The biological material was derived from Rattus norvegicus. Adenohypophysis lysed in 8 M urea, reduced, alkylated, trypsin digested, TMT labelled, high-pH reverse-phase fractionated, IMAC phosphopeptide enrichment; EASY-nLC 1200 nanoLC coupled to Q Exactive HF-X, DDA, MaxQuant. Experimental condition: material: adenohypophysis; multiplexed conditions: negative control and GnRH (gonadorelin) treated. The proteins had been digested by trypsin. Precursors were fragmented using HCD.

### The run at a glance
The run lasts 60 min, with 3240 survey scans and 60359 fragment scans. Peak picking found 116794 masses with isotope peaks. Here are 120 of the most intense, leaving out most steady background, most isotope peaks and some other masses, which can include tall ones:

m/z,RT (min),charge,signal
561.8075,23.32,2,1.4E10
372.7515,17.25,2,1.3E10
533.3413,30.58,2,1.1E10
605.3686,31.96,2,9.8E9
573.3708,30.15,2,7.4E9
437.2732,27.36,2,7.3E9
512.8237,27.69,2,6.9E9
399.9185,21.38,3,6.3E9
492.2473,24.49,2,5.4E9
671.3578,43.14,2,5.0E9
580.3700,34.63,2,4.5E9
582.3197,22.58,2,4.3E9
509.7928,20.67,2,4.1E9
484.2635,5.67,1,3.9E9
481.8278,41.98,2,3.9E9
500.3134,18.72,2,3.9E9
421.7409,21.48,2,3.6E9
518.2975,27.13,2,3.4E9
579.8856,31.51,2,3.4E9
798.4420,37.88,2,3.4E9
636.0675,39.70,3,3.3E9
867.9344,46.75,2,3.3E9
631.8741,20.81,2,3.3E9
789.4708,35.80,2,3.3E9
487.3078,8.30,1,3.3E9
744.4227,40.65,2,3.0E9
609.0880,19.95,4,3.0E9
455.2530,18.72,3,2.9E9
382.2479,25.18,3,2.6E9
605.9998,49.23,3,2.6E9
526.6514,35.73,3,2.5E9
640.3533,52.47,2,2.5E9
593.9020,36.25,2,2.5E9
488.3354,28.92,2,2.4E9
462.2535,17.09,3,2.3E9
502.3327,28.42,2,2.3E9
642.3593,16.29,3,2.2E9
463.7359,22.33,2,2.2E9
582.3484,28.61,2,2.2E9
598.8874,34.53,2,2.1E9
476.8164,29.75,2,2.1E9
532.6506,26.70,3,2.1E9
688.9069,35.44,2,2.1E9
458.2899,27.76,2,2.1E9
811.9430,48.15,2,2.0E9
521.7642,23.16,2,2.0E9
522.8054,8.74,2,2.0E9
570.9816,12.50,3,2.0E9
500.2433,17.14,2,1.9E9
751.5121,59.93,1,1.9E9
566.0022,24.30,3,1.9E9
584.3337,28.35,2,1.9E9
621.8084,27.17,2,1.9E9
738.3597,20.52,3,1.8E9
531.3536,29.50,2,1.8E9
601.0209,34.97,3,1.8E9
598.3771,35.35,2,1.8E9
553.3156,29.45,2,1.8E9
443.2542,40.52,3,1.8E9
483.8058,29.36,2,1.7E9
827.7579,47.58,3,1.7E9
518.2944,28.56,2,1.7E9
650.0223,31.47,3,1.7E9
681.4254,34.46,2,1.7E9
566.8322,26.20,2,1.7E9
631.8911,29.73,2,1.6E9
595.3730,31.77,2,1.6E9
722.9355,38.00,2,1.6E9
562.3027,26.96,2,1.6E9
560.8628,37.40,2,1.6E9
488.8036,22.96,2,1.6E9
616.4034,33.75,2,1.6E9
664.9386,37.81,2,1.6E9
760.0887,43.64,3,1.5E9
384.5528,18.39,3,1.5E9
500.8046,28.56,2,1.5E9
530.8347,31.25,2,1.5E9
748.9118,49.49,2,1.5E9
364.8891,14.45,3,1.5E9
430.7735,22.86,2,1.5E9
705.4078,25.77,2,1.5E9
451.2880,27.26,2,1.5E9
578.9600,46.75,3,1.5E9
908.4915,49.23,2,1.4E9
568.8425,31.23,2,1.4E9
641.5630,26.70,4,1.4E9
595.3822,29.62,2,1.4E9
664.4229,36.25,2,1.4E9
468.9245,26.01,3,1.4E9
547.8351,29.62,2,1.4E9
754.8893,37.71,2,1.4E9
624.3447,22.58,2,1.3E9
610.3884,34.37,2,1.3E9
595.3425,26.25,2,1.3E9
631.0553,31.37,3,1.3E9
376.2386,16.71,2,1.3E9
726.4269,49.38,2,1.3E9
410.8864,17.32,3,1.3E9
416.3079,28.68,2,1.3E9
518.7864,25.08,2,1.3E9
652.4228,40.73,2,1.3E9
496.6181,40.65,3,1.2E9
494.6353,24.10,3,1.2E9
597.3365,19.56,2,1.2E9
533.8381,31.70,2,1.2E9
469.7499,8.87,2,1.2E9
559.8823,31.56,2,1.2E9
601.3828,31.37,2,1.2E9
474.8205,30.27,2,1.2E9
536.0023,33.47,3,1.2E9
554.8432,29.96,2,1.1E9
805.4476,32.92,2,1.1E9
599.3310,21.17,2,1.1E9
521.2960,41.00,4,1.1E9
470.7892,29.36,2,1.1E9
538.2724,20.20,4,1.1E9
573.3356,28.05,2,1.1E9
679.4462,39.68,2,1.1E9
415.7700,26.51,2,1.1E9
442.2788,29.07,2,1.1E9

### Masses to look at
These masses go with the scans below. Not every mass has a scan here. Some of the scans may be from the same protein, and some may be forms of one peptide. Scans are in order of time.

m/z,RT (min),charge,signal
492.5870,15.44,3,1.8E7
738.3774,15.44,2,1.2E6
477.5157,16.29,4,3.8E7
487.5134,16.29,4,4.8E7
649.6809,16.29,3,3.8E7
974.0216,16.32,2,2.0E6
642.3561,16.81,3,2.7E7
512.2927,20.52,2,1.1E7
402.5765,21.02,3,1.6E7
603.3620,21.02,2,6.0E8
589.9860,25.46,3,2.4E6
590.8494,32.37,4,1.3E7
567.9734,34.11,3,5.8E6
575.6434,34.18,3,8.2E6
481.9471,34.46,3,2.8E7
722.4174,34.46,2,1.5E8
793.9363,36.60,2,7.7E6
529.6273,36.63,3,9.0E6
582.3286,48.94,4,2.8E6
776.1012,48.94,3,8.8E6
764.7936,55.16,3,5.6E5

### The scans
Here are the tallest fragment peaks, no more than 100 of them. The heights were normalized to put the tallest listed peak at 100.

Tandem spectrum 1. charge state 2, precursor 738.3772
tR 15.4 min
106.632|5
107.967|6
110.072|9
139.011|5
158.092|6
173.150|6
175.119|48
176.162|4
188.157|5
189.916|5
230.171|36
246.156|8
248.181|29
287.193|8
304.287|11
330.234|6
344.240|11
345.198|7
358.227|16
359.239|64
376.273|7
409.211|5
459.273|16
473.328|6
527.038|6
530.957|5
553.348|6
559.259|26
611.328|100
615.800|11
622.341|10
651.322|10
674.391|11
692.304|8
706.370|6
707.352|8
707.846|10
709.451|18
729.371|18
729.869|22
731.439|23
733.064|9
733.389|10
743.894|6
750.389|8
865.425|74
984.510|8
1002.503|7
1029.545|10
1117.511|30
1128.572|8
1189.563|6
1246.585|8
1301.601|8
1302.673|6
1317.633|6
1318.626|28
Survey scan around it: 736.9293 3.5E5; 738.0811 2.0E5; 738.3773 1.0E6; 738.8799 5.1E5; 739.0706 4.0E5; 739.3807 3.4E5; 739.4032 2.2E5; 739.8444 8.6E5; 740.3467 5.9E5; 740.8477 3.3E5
Plausible peptides:
1. [+229.1629]-GATYGADHDLAR (0.99)
Source protein: All-trans-retinol 13,14-reductase (Retsat, Q8VHE9)
What each peak is: 611.33 y5 | 865.43 b7 | 359.24 y3 | 175.12 y1 | 230.17 whole tag | 1117.51 b9 | 559.26 b9^2 | 729.87 precursor-NH3^2 | 729.37 precursor-H2O^2 | 459.27 b3 | 358.23 b2 | 615.80 b10^2 | 622.34 b4 | 651.32 b11^2 | 110.07 imm H | 246.16 y2 | 287.19 b1 | 750.39 b6 | 330.23 a2 | 1189.56 y11 | 158.09 y1-NH3

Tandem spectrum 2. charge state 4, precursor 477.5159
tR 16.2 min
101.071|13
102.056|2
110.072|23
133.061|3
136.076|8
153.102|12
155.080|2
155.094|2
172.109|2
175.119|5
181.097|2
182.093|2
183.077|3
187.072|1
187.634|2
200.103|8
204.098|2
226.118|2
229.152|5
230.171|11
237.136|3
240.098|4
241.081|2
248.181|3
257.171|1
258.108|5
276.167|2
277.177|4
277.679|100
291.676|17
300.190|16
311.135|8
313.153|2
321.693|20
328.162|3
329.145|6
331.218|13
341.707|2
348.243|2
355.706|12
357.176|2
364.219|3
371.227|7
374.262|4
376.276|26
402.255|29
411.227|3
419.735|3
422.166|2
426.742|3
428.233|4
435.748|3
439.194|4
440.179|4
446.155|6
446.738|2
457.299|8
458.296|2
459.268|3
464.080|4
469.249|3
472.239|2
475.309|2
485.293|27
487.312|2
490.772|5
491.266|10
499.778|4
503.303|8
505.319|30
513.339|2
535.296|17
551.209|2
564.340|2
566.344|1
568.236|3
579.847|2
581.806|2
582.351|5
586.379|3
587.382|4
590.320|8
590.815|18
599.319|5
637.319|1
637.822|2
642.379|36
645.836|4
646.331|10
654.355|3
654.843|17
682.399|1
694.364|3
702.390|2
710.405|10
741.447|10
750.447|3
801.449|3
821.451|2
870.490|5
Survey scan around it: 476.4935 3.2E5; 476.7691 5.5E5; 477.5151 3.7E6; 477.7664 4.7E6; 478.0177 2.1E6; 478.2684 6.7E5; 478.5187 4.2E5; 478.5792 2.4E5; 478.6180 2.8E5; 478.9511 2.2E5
Plausible peptides:
1. [+229.1629]-TAT[-18.0106]PQQAQEVHEK[+229.1629] (0.75)
Source protein: Triosephosphate isomerase (Tpi1, P48500), if the peptide is right
What each peak is: 642.38 y3 | 505.32 y2 | 402.26 b2 | 485.29 b3 | 376.28 y1 | 110.07 imm H | 321.69 y3^2 | 590.82 y8-NH3^2 | 535.30 y7^2 | 654.84 y9-NH3^2 | 331.22 b1 | 101.07 imm Q | 153.10 int(T[-18.0106]P-CO) | 230.17 whole tag | 710.41 b5 | 491.27 y6-NH3^2 | 741.45 y4 | 590.32 y8-H2O^2 | 457.30 a3 | 311.14 int(AQE-H2O) | 200.10 int(QA) | 371.23 y4^2 | 329.15 int(AQE) | 258.11 int(QE) | 582.35 b4 | 870.49 y5 | 490.77 y6-H2O^2 | 499.78 y6^2 | 240.10 int(QE-H2O) | 374.26 a2 | 426.74 y5-H2O^2 | 435.75 y5^2 | 654.36 y9-H2O^2 | 328.16 int(QQA) | 237.14 int(VH) | 487.31 y2-H2O | 181.10 int(T[-18.0106]P) | 102.06 imm E | 564.34 b4-H2O | 155.08 int(AT[-18.0106]) | 357.18 int(QEV) | 172.11 int(QA-CO) | 226.12 int(PQ)

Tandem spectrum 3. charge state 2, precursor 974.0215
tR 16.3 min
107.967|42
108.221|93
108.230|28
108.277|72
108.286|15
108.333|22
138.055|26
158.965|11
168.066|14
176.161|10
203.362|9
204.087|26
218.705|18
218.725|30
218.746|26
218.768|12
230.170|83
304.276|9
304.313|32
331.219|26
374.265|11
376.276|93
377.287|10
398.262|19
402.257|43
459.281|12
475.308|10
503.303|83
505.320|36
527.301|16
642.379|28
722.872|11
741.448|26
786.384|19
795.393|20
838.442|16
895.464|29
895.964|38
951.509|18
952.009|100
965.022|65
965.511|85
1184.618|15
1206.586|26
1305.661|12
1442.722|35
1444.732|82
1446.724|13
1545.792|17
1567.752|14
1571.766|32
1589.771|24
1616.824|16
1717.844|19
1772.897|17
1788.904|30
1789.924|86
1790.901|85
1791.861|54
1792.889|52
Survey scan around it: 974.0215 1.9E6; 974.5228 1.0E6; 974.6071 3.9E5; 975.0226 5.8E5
Plausible peptides:
1. [+229.1629]-TATPQQAQEVHEK[+229.1629], carrying a sodium ion in place of a proton (+21.982 Da) at an undetermined site (0.90)
Source protein: Triosephosphate isomerase (Tpi1, P48500)
What each peak is: 376.28 y1 | 965.51 precursor-NH3^2 | 230.17 whole tag | 503.30 b3 | 1444.73 y10 | 965.02 precursor-H2O^2 | 402.26 b2 | 505.32 y2 | 1442.72 b11 | 1571.77 b12 | 642.38 y3 | 1206.59 b9 | 331.22 b1 | 741.45 y4 | 786.38 b12^2 | 1545.79 y11 | 1616.82 y12 | 1305.66 b10 | 722.87 y10^2 | 374.27 a2 | 475.31 a3

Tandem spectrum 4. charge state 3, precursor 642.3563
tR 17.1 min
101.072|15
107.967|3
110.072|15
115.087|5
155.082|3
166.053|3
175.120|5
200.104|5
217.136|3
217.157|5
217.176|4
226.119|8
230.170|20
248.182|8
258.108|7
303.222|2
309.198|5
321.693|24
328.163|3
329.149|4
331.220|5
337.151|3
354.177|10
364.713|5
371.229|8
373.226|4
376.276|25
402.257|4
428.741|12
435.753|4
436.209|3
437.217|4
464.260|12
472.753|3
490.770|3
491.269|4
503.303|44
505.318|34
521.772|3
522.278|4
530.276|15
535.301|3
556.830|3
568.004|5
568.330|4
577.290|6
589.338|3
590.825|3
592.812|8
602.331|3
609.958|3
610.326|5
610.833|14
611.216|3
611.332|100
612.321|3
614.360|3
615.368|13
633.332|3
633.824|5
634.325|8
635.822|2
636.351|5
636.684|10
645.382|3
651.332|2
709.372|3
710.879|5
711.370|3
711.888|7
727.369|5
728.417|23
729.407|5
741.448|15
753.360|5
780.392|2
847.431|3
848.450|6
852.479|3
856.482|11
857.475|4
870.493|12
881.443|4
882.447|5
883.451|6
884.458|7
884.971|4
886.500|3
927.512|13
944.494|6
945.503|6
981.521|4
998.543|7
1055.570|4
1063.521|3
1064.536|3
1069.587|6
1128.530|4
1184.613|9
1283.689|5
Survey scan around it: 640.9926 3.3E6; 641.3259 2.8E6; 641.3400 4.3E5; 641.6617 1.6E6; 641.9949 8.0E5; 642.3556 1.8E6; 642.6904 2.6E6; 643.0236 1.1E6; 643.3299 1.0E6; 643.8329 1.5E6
Relative to scan 3, this peptide measures about 21.98 Da lighter. Shared peaks include scan 3's b1, b2, b3, y1, y2 and y4. Shifted by that mass, divided by the ion's charge: scan 3's b9 to 1184.61, b10 to 1283.69, y10^2 to 711.89.
Plausible peptides:
1. [+229.1629]-TATPQQAQEVHEK[+229.1629] (0.99)
Source protein: Triosephosphate isomerase (Tpi1, P48500)
What each peak is: 503.30 b3 | 505.32 y2 | 376.28 y1 | 321.69 y3^2 | 728.42 b5 | 230.17 whole tag | 110.07 imm H | 101.07 imm Q | 741.45 y4 | 927.51 b7 | 870.49 y5 | 856.48 b6 | 636.68 precursor-NH3^3 | 354.18 int(PQQ) | 1184.61 b9 | 226.12 int(PQ) | 371.23 y4^2 | 258.11 int(QE) | 998.54 y6 | 711.89 y10^2 | 1069.59 y7 | 710.88 b11^2 | 331.22 b1 | 636.35 precursor-H2O^3 | 200.10 int(QA) | 1283.69 b10 | 402.26 b2 | 491.27 y6-NH3^2 | 1055.57 b8 | 981.52 y6-NH3 | 435.75 y5^2 | 329.15 int(AQE) | 490.77 y6-H2O^2 | 328.16 int(QQA) | 535.30 y7^2 | 852.48 y5-H2O | 303.22 a1

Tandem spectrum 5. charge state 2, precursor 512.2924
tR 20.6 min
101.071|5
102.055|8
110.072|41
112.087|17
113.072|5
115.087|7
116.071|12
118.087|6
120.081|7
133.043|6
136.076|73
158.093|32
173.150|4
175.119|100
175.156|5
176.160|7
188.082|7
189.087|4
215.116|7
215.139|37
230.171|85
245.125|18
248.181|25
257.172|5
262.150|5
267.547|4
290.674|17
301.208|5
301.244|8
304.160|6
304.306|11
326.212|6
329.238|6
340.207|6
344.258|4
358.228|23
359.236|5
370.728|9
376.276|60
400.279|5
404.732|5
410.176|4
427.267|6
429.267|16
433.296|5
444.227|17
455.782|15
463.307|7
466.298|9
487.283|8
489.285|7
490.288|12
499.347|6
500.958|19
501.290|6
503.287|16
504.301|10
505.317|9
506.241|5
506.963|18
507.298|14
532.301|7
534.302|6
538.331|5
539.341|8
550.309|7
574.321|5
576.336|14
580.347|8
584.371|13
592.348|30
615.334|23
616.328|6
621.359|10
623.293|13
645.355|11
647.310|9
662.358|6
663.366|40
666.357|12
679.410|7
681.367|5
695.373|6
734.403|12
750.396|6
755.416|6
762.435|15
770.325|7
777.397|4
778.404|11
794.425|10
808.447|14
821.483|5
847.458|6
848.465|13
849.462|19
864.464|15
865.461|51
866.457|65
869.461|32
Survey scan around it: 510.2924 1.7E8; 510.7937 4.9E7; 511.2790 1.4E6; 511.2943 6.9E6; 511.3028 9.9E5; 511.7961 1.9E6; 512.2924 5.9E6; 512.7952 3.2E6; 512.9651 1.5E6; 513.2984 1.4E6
Plausible peptides:
1. [+229.1629]-QAFSVSR (0.98)
Source protein: All-trans-retinol 13,14-reductase (Retsat, Q8VHE9)
What each peak is: 175.12 y1 | 230.17 whole tag | 663.37 b4 | 158.09 y1-NH3 | 358.23 b1 | 849.46 b6 | 245.13 y2-NH3 | 112.09 imm R-NH3 | 503.29 precursor-H2O^2 | 429.27 b2 | 762.44 b5 | 576.34 b3 | 666.36 y6 | 645.36 b4-H2O | 120.08 imm F | 262.15 y2 | 101.07 imm Q

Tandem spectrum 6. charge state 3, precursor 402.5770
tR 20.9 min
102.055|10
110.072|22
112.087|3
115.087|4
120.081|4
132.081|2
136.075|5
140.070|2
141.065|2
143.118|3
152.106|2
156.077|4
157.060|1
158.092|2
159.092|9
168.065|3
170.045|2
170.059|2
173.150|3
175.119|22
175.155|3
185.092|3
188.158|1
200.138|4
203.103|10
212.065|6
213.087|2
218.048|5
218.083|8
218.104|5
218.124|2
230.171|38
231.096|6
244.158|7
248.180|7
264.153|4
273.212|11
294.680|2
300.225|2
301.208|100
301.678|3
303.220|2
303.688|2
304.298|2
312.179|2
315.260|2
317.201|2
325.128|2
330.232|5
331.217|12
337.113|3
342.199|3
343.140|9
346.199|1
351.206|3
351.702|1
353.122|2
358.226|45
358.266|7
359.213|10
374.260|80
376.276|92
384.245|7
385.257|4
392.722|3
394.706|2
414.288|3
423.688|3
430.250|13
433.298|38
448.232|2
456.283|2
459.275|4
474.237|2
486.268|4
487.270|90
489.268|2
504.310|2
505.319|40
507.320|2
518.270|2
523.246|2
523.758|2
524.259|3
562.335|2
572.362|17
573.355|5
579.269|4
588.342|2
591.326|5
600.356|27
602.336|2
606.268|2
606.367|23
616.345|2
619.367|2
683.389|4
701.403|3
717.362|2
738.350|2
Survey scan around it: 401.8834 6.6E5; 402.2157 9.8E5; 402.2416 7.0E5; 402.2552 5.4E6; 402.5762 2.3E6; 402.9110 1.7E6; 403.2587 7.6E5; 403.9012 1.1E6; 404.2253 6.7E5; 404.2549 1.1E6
Plausible peptides:
1. [+229.1629]-EAGITEK[+229.1629] (0.95)
Source protein: Triosephosphate isomerase (Tpi1, P48500)
What each peak is: 376.28 y1 | 487.27 b3 | 505.32 y2 | 230.17 whole tag | 600.36 b4 | 606.37 y3 | 572.36 a4 | 430.25 b2 | 331.22 a1 | 359.21 b1 | 102.06 imm E | 358.27 y1-H2O | 244.16 y2-H2O^2 | 683.39 b5-H2O | 459.28 a3 | 701.40 b5 | 303.69 y3^2 | 294.68 y3-H2O^2

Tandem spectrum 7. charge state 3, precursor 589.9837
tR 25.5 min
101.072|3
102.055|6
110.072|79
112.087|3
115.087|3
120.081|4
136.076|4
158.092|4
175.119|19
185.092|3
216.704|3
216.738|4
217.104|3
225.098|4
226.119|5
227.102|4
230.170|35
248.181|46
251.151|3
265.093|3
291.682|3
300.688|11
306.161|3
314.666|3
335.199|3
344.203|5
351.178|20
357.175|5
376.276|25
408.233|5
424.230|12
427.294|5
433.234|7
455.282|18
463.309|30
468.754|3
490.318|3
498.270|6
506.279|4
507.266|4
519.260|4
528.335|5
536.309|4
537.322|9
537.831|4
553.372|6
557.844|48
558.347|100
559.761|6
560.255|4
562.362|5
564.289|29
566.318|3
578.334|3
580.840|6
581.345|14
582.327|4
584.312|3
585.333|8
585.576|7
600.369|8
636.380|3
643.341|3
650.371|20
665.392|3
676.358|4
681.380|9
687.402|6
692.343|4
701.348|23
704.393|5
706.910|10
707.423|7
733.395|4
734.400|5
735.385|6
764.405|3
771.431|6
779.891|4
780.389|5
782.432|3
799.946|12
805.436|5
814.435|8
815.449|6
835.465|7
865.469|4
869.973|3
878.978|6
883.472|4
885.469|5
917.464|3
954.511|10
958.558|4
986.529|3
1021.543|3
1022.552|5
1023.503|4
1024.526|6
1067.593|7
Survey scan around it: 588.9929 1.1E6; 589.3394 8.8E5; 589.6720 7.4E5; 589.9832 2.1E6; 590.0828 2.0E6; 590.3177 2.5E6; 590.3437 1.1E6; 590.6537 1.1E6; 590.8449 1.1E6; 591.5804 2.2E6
Plausible peptides:
1. [+229.1629]-PGAPETTALHGGFQR (0.99)
Source protein: Autophagy-related protein 9A (Atg9a, Q5FWU3)
What each peak is: 110.07 imm H | 230.17 whole tag | 564.29 y5 | 701.35 y6 | 351.18 y6^2 | 175.12 y1 | 455.28 b3 | 954.51 b8 | 681.38 b5 | 814.44 y7 | 1067.59 b9 | 102.06 imm E | 885.47 y8 | 226.12 int(GAP) | 733.40 b13^2 | 883.47 b7 | 507.27 y4 | 120.08 imm F | 158.09 y1-NH3 | 865.47 b7-H2O | 782.43 b6 | 584.31 precursor-NH3^3 | 986.53 y9 | 112.09 imm R-NH3 | 101.07 imm Q

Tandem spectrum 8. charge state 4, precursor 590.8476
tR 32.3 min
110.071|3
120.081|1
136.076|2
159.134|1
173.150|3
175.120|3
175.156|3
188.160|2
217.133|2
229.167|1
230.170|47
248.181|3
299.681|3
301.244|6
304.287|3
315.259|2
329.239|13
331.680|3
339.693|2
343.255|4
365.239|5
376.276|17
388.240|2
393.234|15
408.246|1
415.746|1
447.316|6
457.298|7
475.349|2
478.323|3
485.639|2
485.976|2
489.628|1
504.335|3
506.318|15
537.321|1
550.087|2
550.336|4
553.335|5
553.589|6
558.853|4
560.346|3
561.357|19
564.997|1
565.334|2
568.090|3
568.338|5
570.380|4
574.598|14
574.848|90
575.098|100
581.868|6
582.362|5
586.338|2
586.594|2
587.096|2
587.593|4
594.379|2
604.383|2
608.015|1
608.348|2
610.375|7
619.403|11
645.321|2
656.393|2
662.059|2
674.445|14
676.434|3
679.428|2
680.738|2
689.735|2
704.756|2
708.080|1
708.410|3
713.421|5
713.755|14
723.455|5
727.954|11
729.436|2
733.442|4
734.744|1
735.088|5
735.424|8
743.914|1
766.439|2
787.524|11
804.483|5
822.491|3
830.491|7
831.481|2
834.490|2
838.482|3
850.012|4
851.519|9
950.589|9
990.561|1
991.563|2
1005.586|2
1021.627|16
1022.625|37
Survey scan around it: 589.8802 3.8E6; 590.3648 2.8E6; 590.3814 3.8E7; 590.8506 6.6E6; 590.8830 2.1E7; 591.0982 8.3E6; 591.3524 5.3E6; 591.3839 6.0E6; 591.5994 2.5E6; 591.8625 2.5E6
Plausible peptides:
1. [+229.1629]-M[+15.9949]ERPFPGIK[+229.1629]PEEVK[+229.1629] (0.90)
Source protein: Inositol-3-phosphate synthase 1 (Isyna1, Q6AYK3)
What each peak is: 575.10 precursor-CH4SO^4 13C | 574.85 precursor-CH4SO^4 | 230.17 whole tag | 376.28 y1 | 727.95 y9^2 | 830.49 y5 | 733.44 y4 | 850.01 y11^2 | 331.68 b3^2 | 475.35 y2 | 679.43 y8^2 | 604.38 y3 | 485.98 y9^3 13C | 485.64 y9^3 | 645.32 b3-NH3 | 662.06 y13^3 | 586.34 b11^3 | 594.38 y6^2 | 586.59 precursor-NH3^4 | 120.08 imm F | 415.75 y5^2

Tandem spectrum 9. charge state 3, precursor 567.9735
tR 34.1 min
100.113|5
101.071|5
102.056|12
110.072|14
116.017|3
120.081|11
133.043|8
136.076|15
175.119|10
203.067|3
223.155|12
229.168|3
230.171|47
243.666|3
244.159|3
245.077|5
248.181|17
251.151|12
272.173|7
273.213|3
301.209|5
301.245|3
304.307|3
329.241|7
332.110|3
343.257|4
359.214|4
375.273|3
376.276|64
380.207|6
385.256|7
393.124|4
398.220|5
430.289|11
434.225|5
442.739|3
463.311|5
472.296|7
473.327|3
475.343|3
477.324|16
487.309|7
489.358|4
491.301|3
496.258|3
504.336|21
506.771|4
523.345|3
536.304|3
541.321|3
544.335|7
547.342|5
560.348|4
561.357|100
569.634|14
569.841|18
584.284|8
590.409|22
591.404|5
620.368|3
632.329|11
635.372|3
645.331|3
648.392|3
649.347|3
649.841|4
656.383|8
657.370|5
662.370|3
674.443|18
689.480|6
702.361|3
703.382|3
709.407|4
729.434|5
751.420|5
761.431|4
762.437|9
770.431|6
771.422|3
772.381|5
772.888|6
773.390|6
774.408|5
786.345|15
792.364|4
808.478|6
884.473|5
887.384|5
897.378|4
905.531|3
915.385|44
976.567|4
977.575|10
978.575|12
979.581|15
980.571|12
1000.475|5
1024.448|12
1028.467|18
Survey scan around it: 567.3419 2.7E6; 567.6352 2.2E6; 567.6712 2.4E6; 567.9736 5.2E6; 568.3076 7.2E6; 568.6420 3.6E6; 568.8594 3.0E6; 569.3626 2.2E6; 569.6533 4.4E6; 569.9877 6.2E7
Plausible peptides:
1. HIFGESDELIGQK[+229.1629] (0.99)
Source protein: Triosephosphate isomerase (Tpi1, P48500)
What each peak is: 561.36 y3 | 376.28 y1 | 230.17 whole tag | 915.39 b8 | 504.34 y2 | 1028.47 b9 | 674.44 y4 | 786.35 b7 | 110.07 imm H | 102.06 imm E | 251.15 b2 | 223.16 a2 | 120.08 imm F | 584.28 b5 | 487.31 y2-NH3 | 544.34 y3-NH3 | 380.21 b3-H2O | 101.07 imm Q | 1000.48 a9 | 398.22 b3 | 245.08 int(DE) | 774.41 y12-NH3^2 | 897.38 b8-H2O | 244.16 y2-NH3^2 | 203.07 int(SD) | 332.11 int(ESD)

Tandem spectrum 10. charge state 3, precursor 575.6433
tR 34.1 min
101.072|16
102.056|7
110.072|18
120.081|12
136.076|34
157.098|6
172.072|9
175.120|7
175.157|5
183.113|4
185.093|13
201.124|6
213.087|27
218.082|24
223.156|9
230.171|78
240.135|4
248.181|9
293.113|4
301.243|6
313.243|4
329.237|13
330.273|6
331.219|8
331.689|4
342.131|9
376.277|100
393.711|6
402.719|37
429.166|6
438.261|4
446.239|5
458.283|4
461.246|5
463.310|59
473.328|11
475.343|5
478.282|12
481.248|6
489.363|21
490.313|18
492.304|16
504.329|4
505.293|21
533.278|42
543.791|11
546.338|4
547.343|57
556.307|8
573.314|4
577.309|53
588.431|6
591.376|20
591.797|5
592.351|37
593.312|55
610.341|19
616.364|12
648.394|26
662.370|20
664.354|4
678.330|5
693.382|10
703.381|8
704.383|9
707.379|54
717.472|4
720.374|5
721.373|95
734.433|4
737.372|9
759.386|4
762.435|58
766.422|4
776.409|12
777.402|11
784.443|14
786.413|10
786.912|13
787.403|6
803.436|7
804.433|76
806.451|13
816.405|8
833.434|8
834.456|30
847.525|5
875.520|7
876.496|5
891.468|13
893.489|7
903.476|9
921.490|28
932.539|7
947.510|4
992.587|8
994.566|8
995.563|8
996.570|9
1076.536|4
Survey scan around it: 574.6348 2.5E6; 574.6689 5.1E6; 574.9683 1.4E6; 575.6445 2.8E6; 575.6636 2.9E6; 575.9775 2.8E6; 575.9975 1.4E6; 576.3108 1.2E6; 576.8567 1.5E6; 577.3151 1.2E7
Plausible peptides:
1. [+229.1629]-TFDQLSPDESK[+229.1629] (0.99)
Source protein: Reticulocalbin-1 (Rcn1, D3ZUB0)
What each peak is: 376.28 y1 | 721.37 b4 | 230.17 whole tag | 804.43 y5 | 463.31 y2 | 593.31 b3 | 707.38 y4 | 402.72 y5^2 | 592.35 y3 | 834.46 b5 | 921.49 b6 | 101.07 imm Q | 891.47 y6 | 478.28 b2 | 120.08 imm F | 693.38 a4 | 903.48 b6-H2O | 342.13 int(PDE) | 223.16 y2-H2O^2 | 331.22 b1 | 893.49 a6 | 102.06 imm E | 787.40 y5-NH3 | 393.71 y5-H2O^2 | 429.17 int(SPDE) | 446.24 y6^2

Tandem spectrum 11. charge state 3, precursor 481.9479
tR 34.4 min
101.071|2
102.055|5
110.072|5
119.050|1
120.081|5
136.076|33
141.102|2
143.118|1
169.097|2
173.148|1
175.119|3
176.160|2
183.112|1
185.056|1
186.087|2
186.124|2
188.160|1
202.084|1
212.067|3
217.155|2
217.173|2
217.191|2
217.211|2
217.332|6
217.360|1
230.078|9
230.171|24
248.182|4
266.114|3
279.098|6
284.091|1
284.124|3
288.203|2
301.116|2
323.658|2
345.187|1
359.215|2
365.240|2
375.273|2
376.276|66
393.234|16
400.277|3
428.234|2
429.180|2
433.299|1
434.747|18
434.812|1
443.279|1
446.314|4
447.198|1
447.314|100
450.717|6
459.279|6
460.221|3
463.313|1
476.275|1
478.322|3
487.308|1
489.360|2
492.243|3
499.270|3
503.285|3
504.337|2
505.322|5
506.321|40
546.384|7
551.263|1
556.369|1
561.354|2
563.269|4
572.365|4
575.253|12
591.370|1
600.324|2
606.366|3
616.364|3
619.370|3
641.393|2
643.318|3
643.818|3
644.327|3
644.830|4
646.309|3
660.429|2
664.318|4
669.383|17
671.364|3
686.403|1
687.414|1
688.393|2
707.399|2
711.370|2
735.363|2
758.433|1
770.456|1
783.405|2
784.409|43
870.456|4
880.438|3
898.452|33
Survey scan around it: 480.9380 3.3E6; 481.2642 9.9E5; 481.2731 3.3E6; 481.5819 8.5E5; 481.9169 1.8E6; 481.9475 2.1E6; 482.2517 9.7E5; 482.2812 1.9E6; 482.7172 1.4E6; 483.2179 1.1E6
Plausible peptides:
1. [+229.1629]-YIYDNVAK[+229.1629] (0.99)
Source protein: Reticulocalbin-1 (Rcn1, D3ZUB0)
What each peak is: 447.31 y2 | 376.28 y1 | 784.41 b4 | 506.32 b2 | 136.08 imm Y | 898.45 b5 | 230.17 whole tag | 669.38 b3 | 393.23 b1 | 230.08 int(DN) | 546.38 y3 | 279.10 int(YD) | 870.46 a5 | 478.32 a2 | 880.44 b5-H2O | 365.24 a1 | 641.39 a3 | 660.43 y4 | 202.08 int(DN-CO) | 476.28 precursor-NH3^3 | 758.43 y5-NH3

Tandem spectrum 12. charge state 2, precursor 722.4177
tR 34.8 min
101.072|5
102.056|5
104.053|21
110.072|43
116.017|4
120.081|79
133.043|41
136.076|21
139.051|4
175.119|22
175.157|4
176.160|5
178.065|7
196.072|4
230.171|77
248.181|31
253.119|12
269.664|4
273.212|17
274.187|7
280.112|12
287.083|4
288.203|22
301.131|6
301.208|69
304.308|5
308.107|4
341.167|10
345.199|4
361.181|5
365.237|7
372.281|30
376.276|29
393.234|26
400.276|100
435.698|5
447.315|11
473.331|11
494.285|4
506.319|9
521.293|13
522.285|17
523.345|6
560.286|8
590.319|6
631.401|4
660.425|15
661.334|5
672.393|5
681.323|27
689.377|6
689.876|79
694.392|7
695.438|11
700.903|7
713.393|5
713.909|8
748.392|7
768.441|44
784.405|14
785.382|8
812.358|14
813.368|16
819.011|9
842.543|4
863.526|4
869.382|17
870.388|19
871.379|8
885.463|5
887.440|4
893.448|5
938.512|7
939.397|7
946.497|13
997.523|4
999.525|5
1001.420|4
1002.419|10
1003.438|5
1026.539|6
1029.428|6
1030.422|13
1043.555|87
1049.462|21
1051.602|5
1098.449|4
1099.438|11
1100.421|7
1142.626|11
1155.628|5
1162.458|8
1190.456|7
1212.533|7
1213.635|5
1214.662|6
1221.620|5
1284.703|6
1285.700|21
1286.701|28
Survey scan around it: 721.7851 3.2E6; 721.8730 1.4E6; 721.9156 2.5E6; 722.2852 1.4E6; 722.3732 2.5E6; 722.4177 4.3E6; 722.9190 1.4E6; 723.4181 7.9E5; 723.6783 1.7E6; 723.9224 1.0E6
Plausible peptides:
1. [+229.1629]-AVPPTPAYELR via the M+1 peak (0.75)
Source protein: Malonyl-CoA decarboxylase, mitochondrial (Mlycd, Q920F5), if the peptide is right
What each peak is: 400.28 b2 | 1043.56 y9 | 230.17 whole tag | 301.21 b1 | 372.28 a2 | 175.12 y1 | 288.20 y2 | 136.08 imm Y | 522.29 y9^2 | 273.21 a1 | 946.50 y8 | 1142.63 y10 | 695.44 b5 | 748.39 y6 | 1026.54 y9-NH3 | 1155.63 b9 | 102.06 imm E | 713.39 precursor-NH3^2 | 863.53 b7

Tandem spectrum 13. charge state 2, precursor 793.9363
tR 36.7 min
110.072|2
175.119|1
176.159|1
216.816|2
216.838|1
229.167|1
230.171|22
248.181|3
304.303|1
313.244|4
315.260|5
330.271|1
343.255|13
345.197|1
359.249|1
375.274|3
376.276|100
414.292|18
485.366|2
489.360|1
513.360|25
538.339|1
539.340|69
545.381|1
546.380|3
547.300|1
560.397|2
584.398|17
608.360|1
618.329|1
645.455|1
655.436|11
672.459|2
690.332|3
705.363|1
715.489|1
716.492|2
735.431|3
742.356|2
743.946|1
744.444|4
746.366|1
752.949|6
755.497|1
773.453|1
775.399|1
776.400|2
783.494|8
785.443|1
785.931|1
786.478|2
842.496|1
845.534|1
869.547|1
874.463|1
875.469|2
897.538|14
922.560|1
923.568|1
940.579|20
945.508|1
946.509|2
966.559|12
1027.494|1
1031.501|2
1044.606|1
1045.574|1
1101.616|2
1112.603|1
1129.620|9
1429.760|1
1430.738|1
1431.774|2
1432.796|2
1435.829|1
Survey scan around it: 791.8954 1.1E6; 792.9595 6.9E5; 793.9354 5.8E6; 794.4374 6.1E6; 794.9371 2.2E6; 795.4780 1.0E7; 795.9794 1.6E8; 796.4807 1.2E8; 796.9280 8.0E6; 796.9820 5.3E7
Plausible peptides:
1. [+229.1629]-IAVAAQNC[+47.9847]YK[+229.1629] (0.90)
Source protein: Triosephosphate isomerase (Tpi1, P48500)
What each peak is: 376.28 y1 | 539.34 y2 | 513.36 b3 | 230.17 whole tag | 414.29 b2 | 584.40 b4 | 897.54 b7 | 343.26 b1 | 655.44 b5 | 783.49 b6 | 315.26 a1 | 690.33 y3 | 1031.50 b8-NH3 | 485.37 a3 | 869.55 a7 | 755.50 a6 | 359.25 y1-NH3

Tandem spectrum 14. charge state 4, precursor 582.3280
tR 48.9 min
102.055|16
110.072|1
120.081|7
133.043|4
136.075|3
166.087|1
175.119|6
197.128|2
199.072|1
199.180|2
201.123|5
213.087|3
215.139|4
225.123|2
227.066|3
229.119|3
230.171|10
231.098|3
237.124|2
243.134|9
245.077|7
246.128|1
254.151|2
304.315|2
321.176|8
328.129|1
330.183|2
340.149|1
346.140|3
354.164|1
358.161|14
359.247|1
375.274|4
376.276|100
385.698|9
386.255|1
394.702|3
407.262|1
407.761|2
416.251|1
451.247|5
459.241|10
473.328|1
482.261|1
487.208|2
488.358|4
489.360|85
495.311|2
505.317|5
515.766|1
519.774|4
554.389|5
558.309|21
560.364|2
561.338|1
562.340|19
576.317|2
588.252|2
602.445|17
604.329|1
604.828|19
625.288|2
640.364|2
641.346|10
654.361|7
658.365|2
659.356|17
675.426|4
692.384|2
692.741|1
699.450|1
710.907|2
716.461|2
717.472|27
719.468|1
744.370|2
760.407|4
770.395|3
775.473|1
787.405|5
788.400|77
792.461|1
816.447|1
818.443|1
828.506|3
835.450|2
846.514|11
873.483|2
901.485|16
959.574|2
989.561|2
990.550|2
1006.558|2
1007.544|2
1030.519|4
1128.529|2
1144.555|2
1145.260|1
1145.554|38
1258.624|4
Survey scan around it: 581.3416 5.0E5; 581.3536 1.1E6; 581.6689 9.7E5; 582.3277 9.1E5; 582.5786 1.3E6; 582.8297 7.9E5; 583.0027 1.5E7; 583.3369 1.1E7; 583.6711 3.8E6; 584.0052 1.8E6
Plausible peptides:
1. [+229.1629]-VN[+0.9840]HALSEGLGVIAC[+57.0215]IGEK[+229.1629] (0.90)
Source protein: Triosephosphate isomerase (Tpi1, P48500)
What each peak is: 376.28 y1 | 562.34 y3 | 604.83 b10^2 | 102.06 imm E | 230.17 whole tag | 654.36 b11^2 | 505.32 y2 | 675.43 y4 | 519.77 b8^2 | 133.04 imm C(cam) | 576.32 b9^2 | 835.45 y5 | 873.48 y15^2 | 710.91 b12^2 | 359.25 y1-NH3 | 110.07 imm H | 482.26 b7-H2O^2

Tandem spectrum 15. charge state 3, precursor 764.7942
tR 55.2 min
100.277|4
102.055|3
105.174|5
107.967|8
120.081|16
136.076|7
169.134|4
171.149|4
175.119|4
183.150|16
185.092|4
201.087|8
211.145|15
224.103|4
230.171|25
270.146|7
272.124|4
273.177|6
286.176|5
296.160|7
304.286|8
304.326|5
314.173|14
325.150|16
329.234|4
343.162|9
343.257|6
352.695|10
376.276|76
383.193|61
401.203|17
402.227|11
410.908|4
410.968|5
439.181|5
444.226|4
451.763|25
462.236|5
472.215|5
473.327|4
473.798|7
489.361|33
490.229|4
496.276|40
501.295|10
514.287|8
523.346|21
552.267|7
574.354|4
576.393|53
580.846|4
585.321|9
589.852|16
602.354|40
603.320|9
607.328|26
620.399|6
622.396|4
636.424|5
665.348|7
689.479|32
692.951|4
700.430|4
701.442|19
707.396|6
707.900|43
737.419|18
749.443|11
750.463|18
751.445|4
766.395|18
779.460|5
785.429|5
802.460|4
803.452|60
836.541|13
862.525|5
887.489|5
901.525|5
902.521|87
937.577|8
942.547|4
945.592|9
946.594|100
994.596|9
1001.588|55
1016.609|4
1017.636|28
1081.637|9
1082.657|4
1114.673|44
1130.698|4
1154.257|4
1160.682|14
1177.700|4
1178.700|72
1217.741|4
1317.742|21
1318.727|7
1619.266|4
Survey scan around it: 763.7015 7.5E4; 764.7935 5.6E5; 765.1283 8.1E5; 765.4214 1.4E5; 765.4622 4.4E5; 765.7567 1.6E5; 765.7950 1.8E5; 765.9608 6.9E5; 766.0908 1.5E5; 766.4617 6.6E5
Plausible peptides:
1. [+229.1629]-FTEPVVVLPSGTFLSLK[+229.1629] (0.99)
Source protein: Syntaxin binding protein 5L (Stxbp5l, D3ZU84)
What each peak is: 902.52 b6 | 376.28 y1 | 1178.70 y9 | 803.45 b5 | 1001.59 b7 | 576.39 y3 | 1114.67 b8 | 489.36 y2 | 689.48 y4 | 607.33 b3 | 230.17 whole tag | 183.15 int(LP-CO) | 120.08 imm F | 589.85 y9^2 | 211.15 int(LP) | 1160.68 y9-H2O | 836.54 y5 | 1081.64 y8 | 343.16 int(PSGT) | 490.23 int(PSGTF) | 185.09 int(PS) | 580.85 y9-H2O^2 | 102.06 imm E

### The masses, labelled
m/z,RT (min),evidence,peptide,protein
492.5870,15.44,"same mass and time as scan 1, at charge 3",[+229.1629]-GATYGADHDLAR,Retsat
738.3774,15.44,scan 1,[+229.1629]-GATYGADHDLAR,Retsat
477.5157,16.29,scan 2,[+229.1629]-TAT[-18.0106]PQQAQEVHEK[+229.1629] (uncertain),"Tpi1, if the peptide is right"
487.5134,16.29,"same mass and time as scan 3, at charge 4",[+229.1629]-TATPQQAQEVHEK[+229.1629] + a sodium ion in place of a proton (+21.982 Da) (site open),Tpi1
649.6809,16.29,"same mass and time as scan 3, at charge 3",[+229.1629]-TATPQQAQEVHEK[+229.1629] with a sodium ion in place of a proton (+21.982 Da) (unlocalised),Tpi1
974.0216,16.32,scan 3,[+229.1629]-TATPQQAQEVHEK[+229.1629] with a sodium ion in place of a proton (+21.982 Da) (unlocalised),Tpi1
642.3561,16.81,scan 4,[+229.1629]-TATPQQAQEVHEK[+229.1629],Tpi1
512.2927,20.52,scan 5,[+229.1629]-QAFSVSR,Retsat
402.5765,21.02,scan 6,[+229.1629]-EAGITEK[+229.1629],Tpi1
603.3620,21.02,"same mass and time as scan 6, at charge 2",[+229.1629]-EAGITEK[+229.1629],Tpi1
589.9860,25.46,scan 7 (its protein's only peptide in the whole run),[+229.1629]-PGAPETTALHGGFQR,Atg9a (rests on one peptide)
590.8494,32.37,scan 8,[+229.1629]-M[+15.9949]ERPFPGIK[+229.1629]PEEVK[+229.1629],Isyna1
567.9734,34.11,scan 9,HIFGESDELIGQK[+229.1629],Tpi1
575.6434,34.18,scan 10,[+229.1629]-TFDQLSPDESK[+229.1629],Rcn1
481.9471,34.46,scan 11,[+229.1629]-YIYDNVAK[+229.1629],Rcn1
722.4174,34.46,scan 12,[+229.1629]-AVPPTPAYELR via the M+1 peak (uncertain),"Mlycd, if the peptide is right"
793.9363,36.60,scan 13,[+229.1629]-IAVAAQNC[+47.9847]YK[+229.1629],Tpi1
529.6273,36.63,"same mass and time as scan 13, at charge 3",[+229.1629]-IAVAAQNC[+47.9847]YK[+229.1629],Tpi1
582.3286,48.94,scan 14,[+229.1629]-VN[+0.9840]HALSEGLGVIAC[+57.0215]IGEK[+229.1629],Tpi1
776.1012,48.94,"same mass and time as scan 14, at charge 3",[+229.1629]-VN[+0.9840]HALSEGLGVIAC[+57.0215]IGEK[+229.1629],Tpi1
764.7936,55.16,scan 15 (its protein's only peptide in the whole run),[+229.1629]-FTEPVVVLPSGTFLSLK[+229.1629],Stxbp5l (rests on one peptide)

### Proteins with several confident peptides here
- Scans 1 and 5: 2 peptides of All-trans-retinol 13,14-reductase (Retsat, Q8VHE9). These scans cover residues 56-62 and 531-542 of its 609 residues.
- Scans 3, 4, 6, 9, 13 and 14: 5 peptides of Triosephosphate isomerase (Tpi1, P48500). These scans cover residues 60-69, 101-131, 136-142 and 176-188 of its 249 residues. Scan 2 may belong here too.
- Scans 10 and 11: 2 peptides of Reticulocalbin-1 (Rcn1, D3ZUB0). These scans cover residues 65-75 and 109-116 of its 325 residues.